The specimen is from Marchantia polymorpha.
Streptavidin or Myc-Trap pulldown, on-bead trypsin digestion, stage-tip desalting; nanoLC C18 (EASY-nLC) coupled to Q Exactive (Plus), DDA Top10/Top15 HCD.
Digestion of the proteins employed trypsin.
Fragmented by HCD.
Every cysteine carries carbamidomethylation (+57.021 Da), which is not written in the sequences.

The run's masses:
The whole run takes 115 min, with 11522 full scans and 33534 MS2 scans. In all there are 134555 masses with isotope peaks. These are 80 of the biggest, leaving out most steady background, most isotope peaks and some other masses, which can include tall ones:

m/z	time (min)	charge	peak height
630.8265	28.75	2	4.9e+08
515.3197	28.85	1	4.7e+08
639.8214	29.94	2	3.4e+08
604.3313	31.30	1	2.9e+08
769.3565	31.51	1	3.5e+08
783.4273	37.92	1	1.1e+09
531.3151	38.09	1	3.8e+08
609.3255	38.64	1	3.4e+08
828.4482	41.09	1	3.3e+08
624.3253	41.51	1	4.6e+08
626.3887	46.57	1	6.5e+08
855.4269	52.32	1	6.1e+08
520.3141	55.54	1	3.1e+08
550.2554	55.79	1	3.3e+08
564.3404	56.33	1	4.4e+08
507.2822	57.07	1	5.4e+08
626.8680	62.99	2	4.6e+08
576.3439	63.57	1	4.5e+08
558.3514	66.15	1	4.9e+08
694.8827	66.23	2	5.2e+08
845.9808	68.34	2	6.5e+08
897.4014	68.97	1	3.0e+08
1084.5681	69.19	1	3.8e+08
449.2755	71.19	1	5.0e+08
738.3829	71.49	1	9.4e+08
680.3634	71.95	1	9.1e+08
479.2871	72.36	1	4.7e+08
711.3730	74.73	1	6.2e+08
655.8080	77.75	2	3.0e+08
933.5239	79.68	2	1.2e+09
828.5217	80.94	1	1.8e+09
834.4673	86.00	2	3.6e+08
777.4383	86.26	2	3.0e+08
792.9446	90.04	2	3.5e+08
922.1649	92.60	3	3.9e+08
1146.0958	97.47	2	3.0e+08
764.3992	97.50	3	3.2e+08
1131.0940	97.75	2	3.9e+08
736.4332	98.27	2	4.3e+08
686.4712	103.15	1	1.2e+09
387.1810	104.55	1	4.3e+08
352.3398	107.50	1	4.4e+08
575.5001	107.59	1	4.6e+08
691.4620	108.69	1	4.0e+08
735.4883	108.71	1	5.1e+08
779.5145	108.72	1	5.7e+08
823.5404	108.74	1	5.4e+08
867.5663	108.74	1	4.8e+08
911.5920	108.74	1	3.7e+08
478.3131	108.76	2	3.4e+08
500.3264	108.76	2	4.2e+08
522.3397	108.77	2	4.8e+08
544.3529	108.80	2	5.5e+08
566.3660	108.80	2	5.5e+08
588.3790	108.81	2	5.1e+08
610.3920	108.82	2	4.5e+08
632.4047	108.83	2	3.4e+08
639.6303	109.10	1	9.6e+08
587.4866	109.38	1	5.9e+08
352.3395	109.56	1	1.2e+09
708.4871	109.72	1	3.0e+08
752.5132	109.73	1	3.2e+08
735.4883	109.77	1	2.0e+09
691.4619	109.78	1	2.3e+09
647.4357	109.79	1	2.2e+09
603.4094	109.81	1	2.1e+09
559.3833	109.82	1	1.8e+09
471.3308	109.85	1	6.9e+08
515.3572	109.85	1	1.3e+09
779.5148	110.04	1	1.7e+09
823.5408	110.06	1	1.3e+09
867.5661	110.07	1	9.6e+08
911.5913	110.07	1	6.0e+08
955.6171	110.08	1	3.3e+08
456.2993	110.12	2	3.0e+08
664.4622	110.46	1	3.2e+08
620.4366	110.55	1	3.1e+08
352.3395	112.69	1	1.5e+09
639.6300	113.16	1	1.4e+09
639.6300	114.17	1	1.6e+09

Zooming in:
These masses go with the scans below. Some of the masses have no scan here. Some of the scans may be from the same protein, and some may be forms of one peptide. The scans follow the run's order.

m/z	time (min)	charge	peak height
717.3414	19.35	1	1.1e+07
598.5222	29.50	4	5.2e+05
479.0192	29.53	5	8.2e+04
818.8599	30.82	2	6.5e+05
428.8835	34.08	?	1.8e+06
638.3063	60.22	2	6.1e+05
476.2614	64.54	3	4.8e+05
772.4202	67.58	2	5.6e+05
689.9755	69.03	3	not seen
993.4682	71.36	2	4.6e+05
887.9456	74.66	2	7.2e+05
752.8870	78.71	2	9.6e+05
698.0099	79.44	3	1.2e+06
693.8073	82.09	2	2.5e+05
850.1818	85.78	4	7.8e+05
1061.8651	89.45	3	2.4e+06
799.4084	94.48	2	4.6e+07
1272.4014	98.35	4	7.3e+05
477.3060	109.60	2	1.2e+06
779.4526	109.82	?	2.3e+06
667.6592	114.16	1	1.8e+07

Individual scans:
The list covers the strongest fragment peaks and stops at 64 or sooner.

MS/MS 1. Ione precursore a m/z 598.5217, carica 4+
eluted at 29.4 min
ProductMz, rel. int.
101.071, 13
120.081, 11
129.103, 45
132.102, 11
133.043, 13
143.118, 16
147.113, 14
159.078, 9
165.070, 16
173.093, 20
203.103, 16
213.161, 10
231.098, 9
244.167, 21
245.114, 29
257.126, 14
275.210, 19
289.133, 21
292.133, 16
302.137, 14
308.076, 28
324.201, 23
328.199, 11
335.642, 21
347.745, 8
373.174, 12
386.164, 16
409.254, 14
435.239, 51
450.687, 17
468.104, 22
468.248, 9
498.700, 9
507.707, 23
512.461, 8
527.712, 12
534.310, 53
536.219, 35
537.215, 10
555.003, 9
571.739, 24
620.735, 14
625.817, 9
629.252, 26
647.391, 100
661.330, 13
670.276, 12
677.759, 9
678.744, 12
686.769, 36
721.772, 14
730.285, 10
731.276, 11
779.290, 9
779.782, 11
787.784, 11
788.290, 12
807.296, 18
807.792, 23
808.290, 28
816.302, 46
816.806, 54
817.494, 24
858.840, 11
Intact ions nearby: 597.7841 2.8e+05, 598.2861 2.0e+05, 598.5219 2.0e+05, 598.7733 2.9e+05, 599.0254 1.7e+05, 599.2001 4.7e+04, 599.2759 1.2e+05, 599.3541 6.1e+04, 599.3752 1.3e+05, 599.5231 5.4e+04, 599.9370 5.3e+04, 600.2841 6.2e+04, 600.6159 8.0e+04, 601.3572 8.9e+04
Fragment assignments: 147.113 y1 +K | 275.210 y2 +K | 435.239 y3 +C | 534.310 y4 +V | 647.391 y5 +L | 324.201 y5++ | 817.494 y7 +GI | 409.254 y7++ | 670.276 b5 | 335.642 b5++ | 386.164 b6++ +T | 450.687 b7++ +E | 507.707 b8++ +N | 536.219 b9++ +G | 571.739 b10++ +A | 629.252 b11++ +D | 686.769 b12++ +D | 730.285 b13++ +S | 787.784 b14++ +D | 816.302 b15++ +G | 129.103 y1-H2O | 498.700 b8-H2O++ | 527.712 b9-NH3++ | 620.735 b11-NH3++ | 677.759 b12-H2O++ | 721.772 b13-NH3++ | 779.290 b14-NH3++ | 807.296 b15-H2O++ | 807.792 b15-NH3++ | 133.043 a1 | 203.103 internal TE-CO | 213.161 internal LV | 231.098 internal TE | 289.133 internal CK | 373.174 internal SDGI | 788.290 b14++ M+1 | 808.290 b15-NH3++ M+1 | 816.806 b15++ M+1
Likeliest peptide: CTRHDTENGADDSDGILVCKK
Assignment confidence: firm, 99%
Protein: Methyltransferase (AXG93_3791s1070, A0A176WNM5)

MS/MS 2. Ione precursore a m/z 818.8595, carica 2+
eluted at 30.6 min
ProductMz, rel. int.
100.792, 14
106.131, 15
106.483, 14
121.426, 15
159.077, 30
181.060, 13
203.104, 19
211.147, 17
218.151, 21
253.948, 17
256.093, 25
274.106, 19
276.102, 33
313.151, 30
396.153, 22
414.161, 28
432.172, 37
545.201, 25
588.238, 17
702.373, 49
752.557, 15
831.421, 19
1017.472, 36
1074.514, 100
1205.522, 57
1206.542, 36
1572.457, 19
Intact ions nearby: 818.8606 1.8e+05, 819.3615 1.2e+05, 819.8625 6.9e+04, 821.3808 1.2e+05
Fragment assignments: 218.151 y2 +AK | 702.373 y8 | 831.421 y9 +E | 1017.472 y11 +GE | 1074.514 y12 +G | 159.077 b2 +GT | 274.106 b3 +D | 432.172 b5 +SA | 256.093 b3-H2O | 414.161 b5-H2O | 545.201 b6-H2O
Likeliest peptide: GTDSAMGGEEPSASAAAK
Assignment confidence: good, 90%
Protein: WDR5-like beta-propeller domain-containing protein (AXG93_4031s1510, A0A176WCZ5)

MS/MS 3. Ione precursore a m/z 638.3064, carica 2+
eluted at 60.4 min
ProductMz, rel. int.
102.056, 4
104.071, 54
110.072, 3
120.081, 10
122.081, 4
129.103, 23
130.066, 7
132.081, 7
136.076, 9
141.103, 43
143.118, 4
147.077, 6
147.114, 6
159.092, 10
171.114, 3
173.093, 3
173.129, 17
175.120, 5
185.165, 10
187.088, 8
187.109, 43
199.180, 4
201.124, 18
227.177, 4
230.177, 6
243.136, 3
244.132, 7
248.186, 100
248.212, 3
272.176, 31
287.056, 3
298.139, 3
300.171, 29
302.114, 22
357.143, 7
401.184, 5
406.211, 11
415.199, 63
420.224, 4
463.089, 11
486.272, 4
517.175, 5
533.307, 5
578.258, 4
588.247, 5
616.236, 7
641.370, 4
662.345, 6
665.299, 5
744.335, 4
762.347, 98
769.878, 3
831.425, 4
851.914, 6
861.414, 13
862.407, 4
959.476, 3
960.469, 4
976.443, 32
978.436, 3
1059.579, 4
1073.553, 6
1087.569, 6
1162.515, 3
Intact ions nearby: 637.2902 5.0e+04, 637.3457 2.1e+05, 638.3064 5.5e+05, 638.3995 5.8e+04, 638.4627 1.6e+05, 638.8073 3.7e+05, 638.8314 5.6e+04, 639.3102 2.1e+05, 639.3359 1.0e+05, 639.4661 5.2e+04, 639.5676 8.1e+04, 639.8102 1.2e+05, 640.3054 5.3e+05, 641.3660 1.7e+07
Fragment assignments: 147.114 y1 +K | 406.211 y3 +CV | 578.258 y5 +GD | 665.299 y6 +S | 762.347 y7 +P | 861.414 y8 +V | 976.443 y9 +D | 1162.515 y10 +W | 300.171 b2 +IW | 415.199 b3 +D | 129.103 y1-H2O | 744.335 y7-H2O | 272.176 a2 | 357.143 internal PSGD | 401.184 internal WDV | 517.175 internal PSGDC | 159.092 imm(W)
Likeliest peptide: IWDVPSGDCVK
Assignment confidence: firm, 99%
Protein: WDR5-like beta-propeller domain-containing protein (AXG93_4031s1510, A0A176WCZ5)

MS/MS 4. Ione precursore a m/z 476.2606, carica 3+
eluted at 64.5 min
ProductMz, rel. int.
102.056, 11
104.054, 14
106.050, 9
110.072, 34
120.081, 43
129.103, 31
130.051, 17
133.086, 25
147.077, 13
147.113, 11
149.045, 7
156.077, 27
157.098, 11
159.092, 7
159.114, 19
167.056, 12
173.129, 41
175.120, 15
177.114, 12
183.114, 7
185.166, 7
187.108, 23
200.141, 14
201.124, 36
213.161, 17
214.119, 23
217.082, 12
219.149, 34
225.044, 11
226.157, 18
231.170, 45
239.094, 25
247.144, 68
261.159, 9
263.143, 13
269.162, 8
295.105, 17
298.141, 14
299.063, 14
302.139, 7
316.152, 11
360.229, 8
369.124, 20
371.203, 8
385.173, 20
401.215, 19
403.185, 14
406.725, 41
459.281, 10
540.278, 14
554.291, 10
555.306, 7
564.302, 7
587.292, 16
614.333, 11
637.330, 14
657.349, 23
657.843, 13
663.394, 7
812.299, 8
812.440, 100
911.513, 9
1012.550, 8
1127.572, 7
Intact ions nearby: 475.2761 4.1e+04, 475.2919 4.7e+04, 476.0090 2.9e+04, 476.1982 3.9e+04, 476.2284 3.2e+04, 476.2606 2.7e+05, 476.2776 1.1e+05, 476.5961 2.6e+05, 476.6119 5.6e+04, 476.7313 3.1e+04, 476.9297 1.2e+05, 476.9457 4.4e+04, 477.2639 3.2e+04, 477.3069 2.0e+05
Fragment assignments: 175.120 y1 +R | 401.215 y3 +PE | 587.292 y4 +W | 812.440 y6 +PK | 406.725 y6++ | 911.513 y7 +V | 1012.550 y8 +T | 1127.572 y9 +D | 564.302 y9++ | 657.349 y11++ +SV | 201.124 b2 +IS | 183.114 b2-H2O | 173.129 a2 | 298.141 internal VDT-H2O | 316.152 internal VDT | 403.185 internal SVDT | 102.056 imm(E) | 159.092 imm(W)
Likeliest peptide: ISVDTVPKWPER
Assignment confidence: firm, 99%
Protein: Methyltransferase (AXG93_3791s1070, A0A176WNM5)

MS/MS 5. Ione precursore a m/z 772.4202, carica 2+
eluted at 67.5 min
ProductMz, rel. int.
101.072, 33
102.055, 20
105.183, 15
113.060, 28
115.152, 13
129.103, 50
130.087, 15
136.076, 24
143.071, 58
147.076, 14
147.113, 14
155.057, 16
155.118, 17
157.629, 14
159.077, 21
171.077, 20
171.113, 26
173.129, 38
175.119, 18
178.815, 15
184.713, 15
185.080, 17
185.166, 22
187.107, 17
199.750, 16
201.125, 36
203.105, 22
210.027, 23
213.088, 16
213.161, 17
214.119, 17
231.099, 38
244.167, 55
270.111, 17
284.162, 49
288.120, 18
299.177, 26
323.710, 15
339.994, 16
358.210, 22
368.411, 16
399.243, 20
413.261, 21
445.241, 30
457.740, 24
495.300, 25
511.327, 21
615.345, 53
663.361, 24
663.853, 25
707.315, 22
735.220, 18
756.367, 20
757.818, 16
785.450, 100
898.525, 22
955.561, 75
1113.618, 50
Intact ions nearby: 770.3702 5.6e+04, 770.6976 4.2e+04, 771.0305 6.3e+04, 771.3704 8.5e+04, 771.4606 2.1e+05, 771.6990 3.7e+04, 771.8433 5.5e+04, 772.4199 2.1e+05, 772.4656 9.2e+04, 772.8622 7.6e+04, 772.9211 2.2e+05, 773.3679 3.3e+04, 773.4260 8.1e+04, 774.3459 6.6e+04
Fragment assignments: 147.113 y1 +K | 244.167 y2 +P | 358.210 y3 +N | 445.241 y4 +S | 615.345 y6 +GL | 785.450 y8 +GL | 898.525 y9 +L | 955.561 y10 +G | 1113.618 y12 +GT | 201.125 b2 +LS | 129.103 y1-H2O | 130.087 y1-NH3 | 663.361 y14-H2O++ | 663.853 y14-NH3++ | 284.162 b3-H2O | 173.129 a2 | 270.111 internal TEG-H2O | 288.120 internal TEG | 102.055 imm(E)
Likeliest peptide: LSTEGTGLGLGLSNPK
Assignment confidence: firm, 99%
Protein: PSII 6.1 kDa protein (AXG93_1054s1240, A0A176WMQ3)

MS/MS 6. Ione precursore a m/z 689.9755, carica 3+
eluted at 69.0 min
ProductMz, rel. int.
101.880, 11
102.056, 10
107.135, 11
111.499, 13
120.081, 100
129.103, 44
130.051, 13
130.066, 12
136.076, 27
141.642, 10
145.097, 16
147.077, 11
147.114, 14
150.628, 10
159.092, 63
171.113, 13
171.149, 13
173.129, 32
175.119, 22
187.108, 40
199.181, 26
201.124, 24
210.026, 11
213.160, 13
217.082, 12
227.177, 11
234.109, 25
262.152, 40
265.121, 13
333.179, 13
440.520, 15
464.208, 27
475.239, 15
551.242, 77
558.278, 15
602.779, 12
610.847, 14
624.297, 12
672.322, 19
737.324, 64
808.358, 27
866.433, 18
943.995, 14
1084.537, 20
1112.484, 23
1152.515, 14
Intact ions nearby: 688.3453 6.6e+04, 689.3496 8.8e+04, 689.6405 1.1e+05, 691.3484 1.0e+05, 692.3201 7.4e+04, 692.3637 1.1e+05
Fragment assignments: 175.119 y1 +R | 262.152 y2 +S | 464.208 y4 +SD | 551.242 y5 +S | 737.324 y6 +W | 808.358 y7 +A | 201.124 b2 +SL | 1112.484 b11 | 173.129 a2 | 171.113 internal GI | 217.082 internal SE | 102.056 imm(E) | 120.081 imm(F) | 159.092 imm(W)
Likeliest peptide: SLEGHSEGISDFAWSSDSR with an M+1 precursor
Assignment confidence: good, 90%
Protein: WDR5-like beta-propeller domain-containing protein (AXG93_4031s1510, A0A176WCZ5)

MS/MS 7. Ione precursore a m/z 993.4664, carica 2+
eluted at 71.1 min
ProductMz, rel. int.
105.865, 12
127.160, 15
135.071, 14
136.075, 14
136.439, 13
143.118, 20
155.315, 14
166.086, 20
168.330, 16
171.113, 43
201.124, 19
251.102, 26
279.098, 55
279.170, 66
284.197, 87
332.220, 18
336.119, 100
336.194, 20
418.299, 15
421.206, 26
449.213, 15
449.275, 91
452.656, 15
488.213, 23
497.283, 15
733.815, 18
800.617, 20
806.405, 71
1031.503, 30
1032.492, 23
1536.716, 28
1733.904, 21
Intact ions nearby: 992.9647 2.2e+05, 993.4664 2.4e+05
Fragment assignments: 806.405 y7 | 1031.503 y9 +PQ | 279.098 b2 +DY | 336.119 b3 +G | 1536.716 b14 | 251.102 a2 | 136.075 imm(Y)
Likeliest peptide: DYGIPSYGTPQPPYQSSK with an M+1 precursor
Assignment confidence: fair, 75%
Other contenders: other [speculative, 25%]
Protein: Uncharacterized protein (AXG93_1617s1300, A0A176W8K9), if the peptide is right

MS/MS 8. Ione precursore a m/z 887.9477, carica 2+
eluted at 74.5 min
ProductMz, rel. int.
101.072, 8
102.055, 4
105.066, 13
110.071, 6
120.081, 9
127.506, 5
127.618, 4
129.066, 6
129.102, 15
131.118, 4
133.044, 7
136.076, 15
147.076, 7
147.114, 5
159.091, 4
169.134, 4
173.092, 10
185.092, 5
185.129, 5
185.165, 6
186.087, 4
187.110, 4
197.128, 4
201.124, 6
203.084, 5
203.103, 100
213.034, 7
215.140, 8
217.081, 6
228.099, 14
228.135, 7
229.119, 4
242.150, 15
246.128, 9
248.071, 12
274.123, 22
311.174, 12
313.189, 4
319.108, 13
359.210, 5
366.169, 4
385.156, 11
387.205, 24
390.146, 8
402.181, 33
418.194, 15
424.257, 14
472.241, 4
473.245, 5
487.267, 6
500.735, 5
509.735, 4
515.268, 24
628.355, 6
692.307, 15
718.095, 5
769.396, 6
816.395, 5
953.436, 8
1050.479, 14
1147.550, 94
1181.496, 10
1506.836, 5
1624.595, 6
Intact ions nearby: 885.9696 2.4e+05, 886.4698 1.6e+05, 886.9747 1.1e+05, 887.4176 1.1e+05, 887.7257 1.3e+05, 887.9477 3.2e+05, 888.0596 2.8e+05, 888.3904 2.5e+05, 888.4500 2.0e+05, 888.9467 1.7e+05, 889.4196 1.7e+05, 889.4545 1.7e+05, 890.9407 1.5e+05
Fragment assignments: 953.436 y8 | 1050.479 y9 +P | 1147.550 y10 +P | 242.150 b2 +LQ | 402.181 b3 +C | 515.268 b4 +L | 628.355 b5 +I | 385.156 b3-NH3 | 487.267 a4 | 387.205 internal CLI | 101.072 imm(Q) | 102.055 imm(E) | 133.044 imm(C(cam)) | 136.076 imm(Y)
Likeliest peptide: LQCLIPPPEGYKQTM
Assignment confidence: good, 90%
Protein: Methyltransferase (AXG93_3791s1070, A0A176WNM5)

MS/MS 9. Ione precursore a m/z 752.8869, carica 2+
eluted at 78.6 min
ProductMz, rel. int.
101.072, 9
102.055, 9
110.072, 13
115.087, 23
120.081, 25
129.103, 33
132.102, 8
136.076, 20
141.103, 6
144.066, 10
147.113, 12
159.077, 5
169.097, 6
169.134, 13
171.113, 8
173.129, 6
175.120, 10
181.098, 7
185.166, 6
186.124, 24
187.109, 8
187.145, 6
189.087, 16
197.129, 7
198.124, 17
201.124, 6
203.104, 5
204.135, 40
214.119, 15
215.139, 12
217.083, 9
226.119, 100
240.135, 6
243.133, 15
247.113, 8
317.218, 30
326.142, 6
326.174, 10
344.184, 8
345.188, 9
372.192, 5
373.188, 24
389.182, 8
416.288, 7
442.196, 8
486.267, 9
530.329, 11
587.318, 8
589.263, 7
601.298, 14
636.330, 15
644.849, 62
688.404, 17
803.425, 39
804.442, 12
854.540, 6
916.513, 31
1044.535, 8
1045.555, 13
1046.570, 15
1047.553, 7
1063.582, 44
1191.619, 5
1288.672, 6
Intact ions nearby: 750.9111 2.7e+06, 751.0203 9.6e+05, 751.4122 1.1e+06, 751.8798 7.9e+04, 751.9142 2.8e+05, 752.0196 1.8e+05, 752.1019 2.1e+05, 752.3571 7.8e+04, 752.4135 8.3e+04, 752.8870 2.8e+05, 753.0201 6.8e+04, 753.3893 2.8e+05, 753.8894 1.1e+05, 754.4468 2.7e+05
Fragment assignments: 147.113 y1 +K | 204.135 y2 +G | 317.218 y3 +L | 416.288 y4 +V | 530.329 y5 +N | 688.404 y7 +SA | 803.425 y8 +D | 916.513 y9 +L | 1063.582 y10 +F | 644.849 y12++ +PQ | 217.083 b2 +DT | 442.196 b4 +PQ | 589.263 b5 +F | 129.103 y1-H2O | 186.124 y2-H2O | 187.109 y2-NH3 | 587.318 y11-H2O++ | 636.330 y12-NH3++ | 189.087 a2 | 159.077 internal SA | 171.113 internal LG | 198.124 internal PQ-CO | 214.119 internal NV | 226.119 internal PQ | 372.192 internal SANV | 373.188 internal PQF | 601.298 internal PQFLD | 101.072 imm(Q) | 120.081 imm(F)
Likeliest peptide: DTPQFLDSANVLGK
Assignment confidence: firm, 99%
Protein: Methyltransferase (AXG93_3791s1070, A0A176WNM5)

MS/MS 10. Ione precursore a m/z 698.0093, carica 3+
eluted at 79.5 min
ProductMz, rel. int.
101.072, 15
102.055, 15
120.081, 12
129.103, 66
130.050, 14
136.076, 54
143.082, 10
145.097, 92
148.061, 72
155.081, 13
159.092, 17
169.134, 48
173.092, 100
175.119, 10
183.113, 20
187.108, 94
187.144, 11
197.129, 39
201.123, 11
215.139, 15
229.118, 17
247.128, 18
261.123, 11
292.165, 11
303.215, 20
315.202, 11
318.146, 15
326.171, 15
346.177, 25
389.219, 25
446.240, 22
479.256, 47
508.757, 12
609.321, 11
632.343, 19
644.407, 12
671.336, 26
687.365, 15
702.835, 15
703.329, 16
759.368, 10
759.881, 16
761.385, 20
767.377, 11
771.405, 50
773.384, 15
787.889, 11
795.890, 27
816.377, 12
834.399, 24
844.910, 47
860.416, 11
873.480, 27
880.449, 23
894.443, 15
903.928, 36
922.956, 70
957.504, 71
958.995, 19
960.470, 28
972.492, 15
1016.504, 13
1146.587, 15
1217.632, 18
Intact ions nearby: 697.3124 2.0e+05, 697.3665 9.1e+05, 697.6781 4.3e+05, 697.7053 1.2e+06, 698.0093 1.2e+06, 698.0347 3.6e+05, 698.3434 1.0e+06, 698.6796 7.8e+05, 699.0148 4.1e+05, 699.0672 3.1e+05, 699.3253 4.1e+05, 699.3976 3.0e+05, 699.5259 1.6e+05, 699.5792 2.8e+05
Fragment assignments: 303.215 y2 +RK | 644.407 y5 +LLD | 873.480 y8 +GGD | 1146.587 y10 +SW | 1217.632 y11 +A | 609.321 y11++ | 687.365 y13++ +GV | 767.377 y14++ +C | 795.890 y15++ +G | 903.928 y17++ +DT | 960.470 y18++ +L | 173.092 b2 +TA | 129.103 y1-H2O | 155.081 b2-H2O | 145.097 a2 | 159.092 imm(W)
Likeliest peptide: TALDTGCGVASWGGDLLDRK
Assignment confidence: firm, 99%
Protein: Methyltransferase (AXG93_3791s1070, A0A176WNM5)

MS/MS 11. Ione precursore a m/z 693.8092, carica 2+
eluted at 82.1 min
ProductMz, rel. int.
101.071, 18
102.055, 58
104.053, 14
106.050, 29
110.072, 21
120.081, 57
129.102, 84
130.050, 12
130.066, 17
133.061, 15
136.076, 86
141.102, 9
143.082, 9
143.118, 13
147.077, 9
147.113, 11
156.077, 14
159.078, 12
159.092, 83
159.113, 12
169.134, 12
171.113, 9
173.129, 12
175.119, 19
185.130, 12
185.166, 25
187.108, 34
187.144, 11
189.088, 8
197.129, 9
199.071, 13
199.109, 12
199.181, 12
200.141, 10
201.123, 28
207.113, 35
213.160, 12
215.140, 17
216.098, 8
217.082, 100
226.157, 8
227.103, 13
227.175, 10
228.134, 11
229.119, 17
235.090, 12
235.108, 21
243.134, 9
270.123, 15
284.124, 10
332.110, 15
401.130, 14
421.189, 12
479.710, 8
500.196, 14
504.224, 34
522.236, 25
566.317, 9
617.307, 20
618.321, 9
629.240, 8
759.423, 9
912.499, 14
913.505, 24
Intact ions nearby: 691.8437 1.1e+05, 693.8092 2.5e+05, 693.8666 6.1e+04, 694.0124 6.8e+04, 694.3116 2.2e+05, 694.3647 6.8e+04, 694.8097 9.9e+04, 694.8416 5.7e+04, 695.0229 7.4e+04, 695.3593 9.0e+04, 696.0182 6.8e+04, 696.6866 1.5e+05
Fragment assignments: 106.050 y1 +S | 235.090 y2 +E | 235.108 b2 +SF | 421.189 b3 +W | 522.236 b4 +T | 217.082 y2-H2O | 504.224 b4-H2O | 617.307 b5-H2O | 207.113 a2 | 332.110 internal SED | 102.055 imm(E) | 120.081 imm(F) | 159.092 imm(W)
Likeliest peptide: SFWTISEDSVES
Assignment confidence: good, 90%
Protein: Methyltransferase (AXG93_3791s1070, A0A176WNM5)

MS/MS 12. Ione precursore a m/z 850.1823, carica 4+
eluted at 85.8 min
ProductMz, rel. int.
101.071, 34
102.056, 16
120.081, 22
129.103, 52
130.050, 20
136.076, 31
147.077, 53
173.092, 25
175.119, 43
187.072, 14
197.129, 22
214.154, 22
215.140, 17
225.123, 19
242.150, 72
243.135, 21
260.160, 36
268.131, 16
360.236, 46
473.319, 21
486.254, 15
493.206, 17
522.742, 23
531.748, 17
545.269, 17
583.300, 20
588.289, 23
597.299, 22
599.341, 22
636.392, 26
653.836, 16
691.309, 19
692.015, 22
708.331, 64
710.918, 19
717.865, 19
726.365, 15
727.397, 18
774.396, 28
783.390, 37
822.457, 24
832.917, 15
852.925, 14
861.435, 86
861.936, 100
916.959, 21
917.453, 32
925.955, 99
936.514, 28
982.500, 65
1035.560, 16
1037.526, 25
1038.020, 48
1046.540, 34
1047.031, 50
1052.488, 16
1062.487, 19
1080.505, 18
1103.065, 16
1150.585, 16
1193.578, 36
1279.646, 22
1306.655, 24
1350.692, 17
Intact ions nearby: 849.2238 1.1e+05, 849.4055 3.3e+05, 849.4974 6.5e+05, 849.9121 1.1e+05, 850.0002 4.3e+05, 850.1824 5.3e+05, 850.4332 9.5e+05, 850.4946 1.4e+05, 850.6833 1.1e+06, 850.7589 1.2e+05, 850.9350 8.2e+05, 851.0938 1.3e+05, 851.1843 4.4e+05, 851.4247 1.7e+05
Fragment assignments: 175.119 y1 +R | 360.236 y3 +GK | 473.319 y4 +L | 636.392 y5 +Y | 822.457 y6 +W | 936.514 y7 +N | 1035.560 y8 +V | 1150.585 y9 +D | 1279.646 y10 +E | 1350.692 y11 +A | 726.365 y12++ +T | 783.390 y13++ +N | 832.917 y14++ +V | 861.435 y15++ +G | 925.955 y16++ +E | 982.500 y17++ +I | 1046.540 y18++ +Q | 1103.065 y19++ +I | 545.269 b5 | 708.331 b6 +Y | 1080.505 b10 | 1193.578 b11 +L | 597.299 b11++ | 1306.655 b12 +I | 653.836 b12++ | 717.865 b13++ +Q | 774.396 b14++ +I | 916.959 b17++ +EGV | 852.925 y15-NH3++ | 917.453 y16-NH3++ | 1037.526 y18-H2O++ | 1038.020 y18-NH3++ | 691.309 b6-NH3 | 1062.487 b10-H2O | 531.748 b10-H2O++ | 588.289 b11-H2O++ | 173.092 internal TA | 187.072 internal EG | 214.154 internal IQ-CO | 215.140 internal IE-CO | 225.123 internal IE-H2O | 242.150 internal IQ | 243.135 internal IE | 486.254 internal PSTSL | 493.206 internal SNQY | 599.341 internal PSTSLI | 101.071 imm(Q) | 102.056 imm(E) | 136.076 imm(Y) | 861.936 y15++ M+1
Likeliest peptide: SKSNQYPSTSLIQIEGVNTAEDVNWYLGKR
Assignment confidence: firm, 99%
Protein: Ribosomal protein L35Ae (AXG93_3822s1450, A0A176WK11)

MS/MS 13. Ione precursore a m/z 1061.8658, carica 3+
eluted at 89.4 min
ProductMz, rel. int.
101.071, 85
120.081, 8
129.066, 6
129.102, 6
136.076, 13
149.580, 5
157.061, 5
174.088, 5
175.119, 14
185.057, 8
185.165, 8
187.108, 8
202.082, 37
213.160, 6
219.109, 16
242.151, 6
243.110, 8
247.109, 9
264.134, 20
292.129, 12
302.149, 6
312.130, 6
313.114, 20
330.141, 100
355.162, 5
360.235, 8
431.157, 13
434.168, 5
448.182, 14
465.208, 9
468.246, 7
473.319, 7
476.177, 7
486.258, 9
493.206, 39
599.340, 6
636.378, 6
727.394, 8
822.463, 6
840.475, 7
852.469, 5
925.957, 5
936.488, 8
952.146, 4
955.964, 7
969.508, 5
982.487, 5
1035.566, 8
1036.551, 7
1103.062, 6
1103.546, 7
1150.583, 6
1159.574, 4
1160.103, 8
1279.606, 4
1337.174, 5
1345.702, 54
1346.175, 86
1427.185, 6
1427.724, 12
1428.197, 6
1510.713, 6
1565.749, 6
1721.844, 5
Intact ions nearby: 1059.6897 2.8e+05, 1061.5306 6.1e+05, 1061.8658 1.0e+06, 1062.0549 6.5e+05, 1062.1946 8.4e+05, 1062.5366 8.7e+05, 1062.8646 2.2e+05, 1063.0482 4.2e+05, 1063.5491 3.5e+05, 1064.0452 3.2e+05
Fragment assignments: 175.119 y1 +R | 360.235 y3 +GK | 473.319 y4 +L | 636.378 y5 +Y | 822.463 y6 +W | 936.488 y7 +N | 1035.566 y8 +V | 1150.583 y9 +D | 1565.749 y13 | 1721.844 y15 +GV | 925.957 y16++ +E | 982.487 y17++ +I | 1103.062 y19++ +IQ | 1345.702 y24++ | 202.082 b2 +SN | 330.141 b3 +Q | 493.206 b4 +Y | 1337.174 y24-NH3++ | 185.057 b2-NH3 | 312.130 b3-H2O | 313.114 b3-NH3 | 476.177 b4-NH3 | 174.088 a2 | 302.149 a3 | 465.208 a4 | 242.151 internal IQ | 243.110 internal NQ | 264.134 internal QY-CO | 292.129 internal QY | 486.258 internal PSTSL | 599.340 internal PSTSLI | 101.071 imm(Q) | 136.076 imm(Y)
Likeliest peptide: SNQYPSTSLIQIEGVNTAEDVNWYLGKR with an M+1 precursor
Assignment confidence: good, 85%
Other contenders: SNQYPSTSLIQ[Deamidated]IEGVNTAEDVNWYLGKR [speculative, 15%]
Deamidation and a 13C precursor both add about 1 Da.
Protein: Ribosomal protein L35Ae (AXG93_3822s1450, A0A176WK11)

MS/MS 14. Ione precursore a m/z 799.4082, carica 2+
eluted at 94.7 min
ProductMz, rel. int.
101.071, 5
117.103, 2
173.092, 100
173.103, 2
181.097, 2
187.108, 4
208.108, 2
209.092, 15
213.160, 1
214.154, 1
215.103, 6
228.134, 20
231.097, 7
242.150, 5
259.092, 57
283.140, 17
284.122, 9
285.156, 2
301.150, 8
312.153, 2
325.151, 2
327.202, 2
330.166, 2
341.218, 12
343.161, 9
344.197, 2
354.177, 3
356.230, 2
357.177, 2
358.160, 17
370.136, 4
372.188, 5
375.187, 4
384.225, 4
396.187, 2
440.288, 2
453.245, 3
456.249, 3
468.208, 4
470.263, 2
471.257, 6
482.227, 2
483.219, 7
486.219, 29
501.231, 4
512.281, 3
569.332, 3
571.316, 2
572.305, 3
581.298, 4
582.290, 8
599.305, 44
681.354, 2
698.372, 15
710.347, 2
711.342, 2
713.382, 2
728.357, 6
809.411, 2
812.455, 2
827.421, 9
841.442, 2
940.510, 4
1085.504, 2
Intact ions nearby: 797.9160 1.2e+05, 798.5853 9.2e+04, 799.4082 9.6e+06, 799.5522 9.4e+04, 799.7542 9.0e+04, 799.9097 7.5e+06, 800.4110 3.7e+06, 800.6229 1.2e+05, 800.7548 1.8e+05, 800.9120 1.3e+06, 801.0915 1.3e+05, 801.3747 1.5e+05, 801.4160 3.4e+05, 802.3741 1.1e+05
Fragment assignments: no ion series assigned
Likeliest peptide: no reliable match

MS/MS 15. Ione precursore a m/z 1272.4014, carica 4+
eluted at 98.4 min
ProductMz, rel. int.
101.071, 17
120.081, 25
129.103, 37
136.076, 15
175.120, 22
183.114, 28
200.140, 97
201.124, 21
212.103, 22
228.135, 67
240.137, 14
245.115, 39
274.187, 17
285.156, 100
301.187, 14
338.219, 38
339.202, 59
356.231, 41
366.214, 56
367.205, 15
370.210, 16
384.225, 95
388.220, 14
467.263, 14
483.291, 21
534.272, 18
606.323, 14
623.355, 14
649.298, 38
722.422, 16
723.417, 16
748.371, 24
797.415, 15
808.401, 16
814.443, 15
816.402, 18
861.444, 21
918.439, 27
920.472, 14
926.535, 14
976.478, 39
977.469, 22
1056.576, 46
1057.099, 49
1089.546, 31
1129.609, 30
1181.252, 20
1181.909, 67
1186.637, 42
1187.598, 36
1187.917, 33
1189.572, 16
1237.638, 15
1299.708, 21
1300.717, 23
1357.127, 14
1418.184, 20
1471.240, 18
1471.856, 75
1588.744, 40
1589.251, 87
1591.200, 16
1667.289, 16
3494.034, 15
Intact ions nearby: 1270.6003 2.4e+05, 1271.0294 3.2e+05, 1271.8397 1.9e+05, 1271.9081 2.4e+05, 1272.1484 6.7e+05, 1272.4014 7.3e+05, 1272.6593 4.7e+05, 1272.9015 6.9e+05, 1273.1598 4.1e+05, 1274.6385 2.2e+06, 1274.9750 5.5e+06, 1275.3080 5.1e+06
Fragment assignments: no ion series assigned
Likeliest peptide: not identified

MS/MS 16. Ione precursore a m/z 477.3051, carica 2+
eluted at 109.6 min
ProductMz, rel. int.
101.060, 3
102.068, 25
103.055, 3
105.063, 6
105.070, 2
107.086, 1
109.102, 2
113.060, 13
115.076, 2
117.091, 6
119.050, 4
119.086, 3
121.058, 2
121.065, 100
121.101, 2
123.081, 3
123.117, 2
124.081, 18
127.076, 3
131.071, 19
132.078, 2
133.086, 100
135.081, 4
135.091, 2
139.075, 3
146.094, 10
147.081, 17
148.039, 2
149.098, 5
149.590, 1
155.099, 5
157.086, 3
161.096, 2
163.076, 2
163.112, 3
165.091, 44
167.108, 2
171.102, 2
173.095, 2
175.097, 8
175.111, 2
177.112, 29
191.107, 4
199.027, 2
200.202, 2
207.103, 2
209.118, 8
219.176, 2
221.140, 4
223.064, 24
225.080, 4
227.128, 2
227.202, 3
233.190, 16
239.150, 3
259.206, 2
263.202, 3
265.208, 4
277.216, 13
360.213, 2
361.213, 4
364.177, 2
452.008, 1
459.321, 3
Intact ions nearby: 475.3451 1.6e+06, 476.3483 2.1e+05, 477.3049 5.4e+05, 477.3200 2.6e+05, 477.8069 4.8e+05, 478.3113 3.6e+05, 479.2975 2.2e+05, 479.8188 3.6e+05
Fragment assignments: no ion series assigned
Likeliest peptide: no peptide assigned

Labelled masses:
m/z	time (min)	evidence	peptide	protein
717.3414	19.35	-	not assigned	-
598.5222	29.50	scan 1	CTRHDTENGADDSDGILVCKK	Methyltransferase (A0A176WNM5)
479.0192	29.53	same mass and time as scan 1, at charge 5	CTRHDTENGADDSDGILVCKK	Methyltransferase (A0A176WNM5)
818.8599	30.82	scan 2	GTDSAMGGEEPSASAAAK	WDR5-like beta-propeller domain-containing protein (A0A176WCZ5)
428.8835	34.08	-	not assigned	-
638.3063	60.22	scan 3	IWDVPSGDCVK	WDR5-like beta-propeller domain-containing protein (A0A176WCZ5)
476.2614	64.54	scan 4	ISVDTVPKWPER	Methyltransferase (A0A176WNM5)
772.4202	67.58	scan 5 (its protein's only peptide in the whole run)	LSTEGTGLGLGLSNPK	PSII 6.1 kDa protein (A0A176WMQ3) (rests on one peptide)
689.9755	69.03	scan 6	SLEGHSEGISDFAWSSDSR with an M+1 precursor	WDR5-like beta-propeller domain-containing protein (A0A176WCZ5)
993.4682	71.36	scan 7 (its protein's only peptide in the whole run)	DYGIPSYGTPQPPYQSSK with an M+1 precursor (uncertain)	Uncharacterized protein (A0A176W8K9), if the peptide is right (rests on one peptide)
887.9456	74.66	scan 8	LQCLIPPPEGYKQTM	Methyltransferase (A0A176WNM5)
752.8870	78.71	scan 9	DTPQFLDSANVLGK	Methyltransferase (A0A176WNM5)
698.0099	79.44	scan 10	TALDTGCGVASWGGDLLDRK	Methyltransferase (A0A176WNM5)
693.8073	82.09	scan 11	SFWTISEDSVES	Methyltransferase (A0A176WNM5)
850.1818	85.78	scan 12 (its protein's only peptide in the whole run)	SKSNQYPSTSLIQIEGVNTAEDVNWYLGKR	Ribosomal protein L35Ae (A0A176WK11) (rests on one peptide)
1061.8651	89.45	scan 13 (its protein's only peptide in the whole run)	SNQYPSTSLIQIEGVNTAEDVNWYLGKR with an M+1 precursor	Ribosomal protein L35Ae (A0A176WK11) (rests on one peptide)
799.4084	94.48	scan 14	not assigned	-
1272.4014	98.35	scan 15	not assigned	-
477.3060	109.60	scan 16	not assigned	-
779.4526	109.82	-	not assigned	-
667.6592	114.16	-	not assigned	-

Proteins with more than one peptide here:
- Scans 1, 4, 8, 9, 10 and 11: 6 peptides of Methyltransferase (AXG93_3791s1070, A0A176WNM5). These scans cover residues 145-159, 229-248, 424-435, 581-594 and 600-632 of its 632 residues.
- Scans 2, 3 and 6: 3 peptides of WDR5-like beta-propeller domain-containing protein (AXG93_4031s1510, A0A176WCZ5). These scans cover residues 2-19, 71-89 and 102-112 of its 322 residues.
- Scans 12 and 13: 2 peptides of Ribosomal protein L35Ae (AXG93_3822s1450, A0A176WK11). These scans cover residues 60-89 of its 158 residues.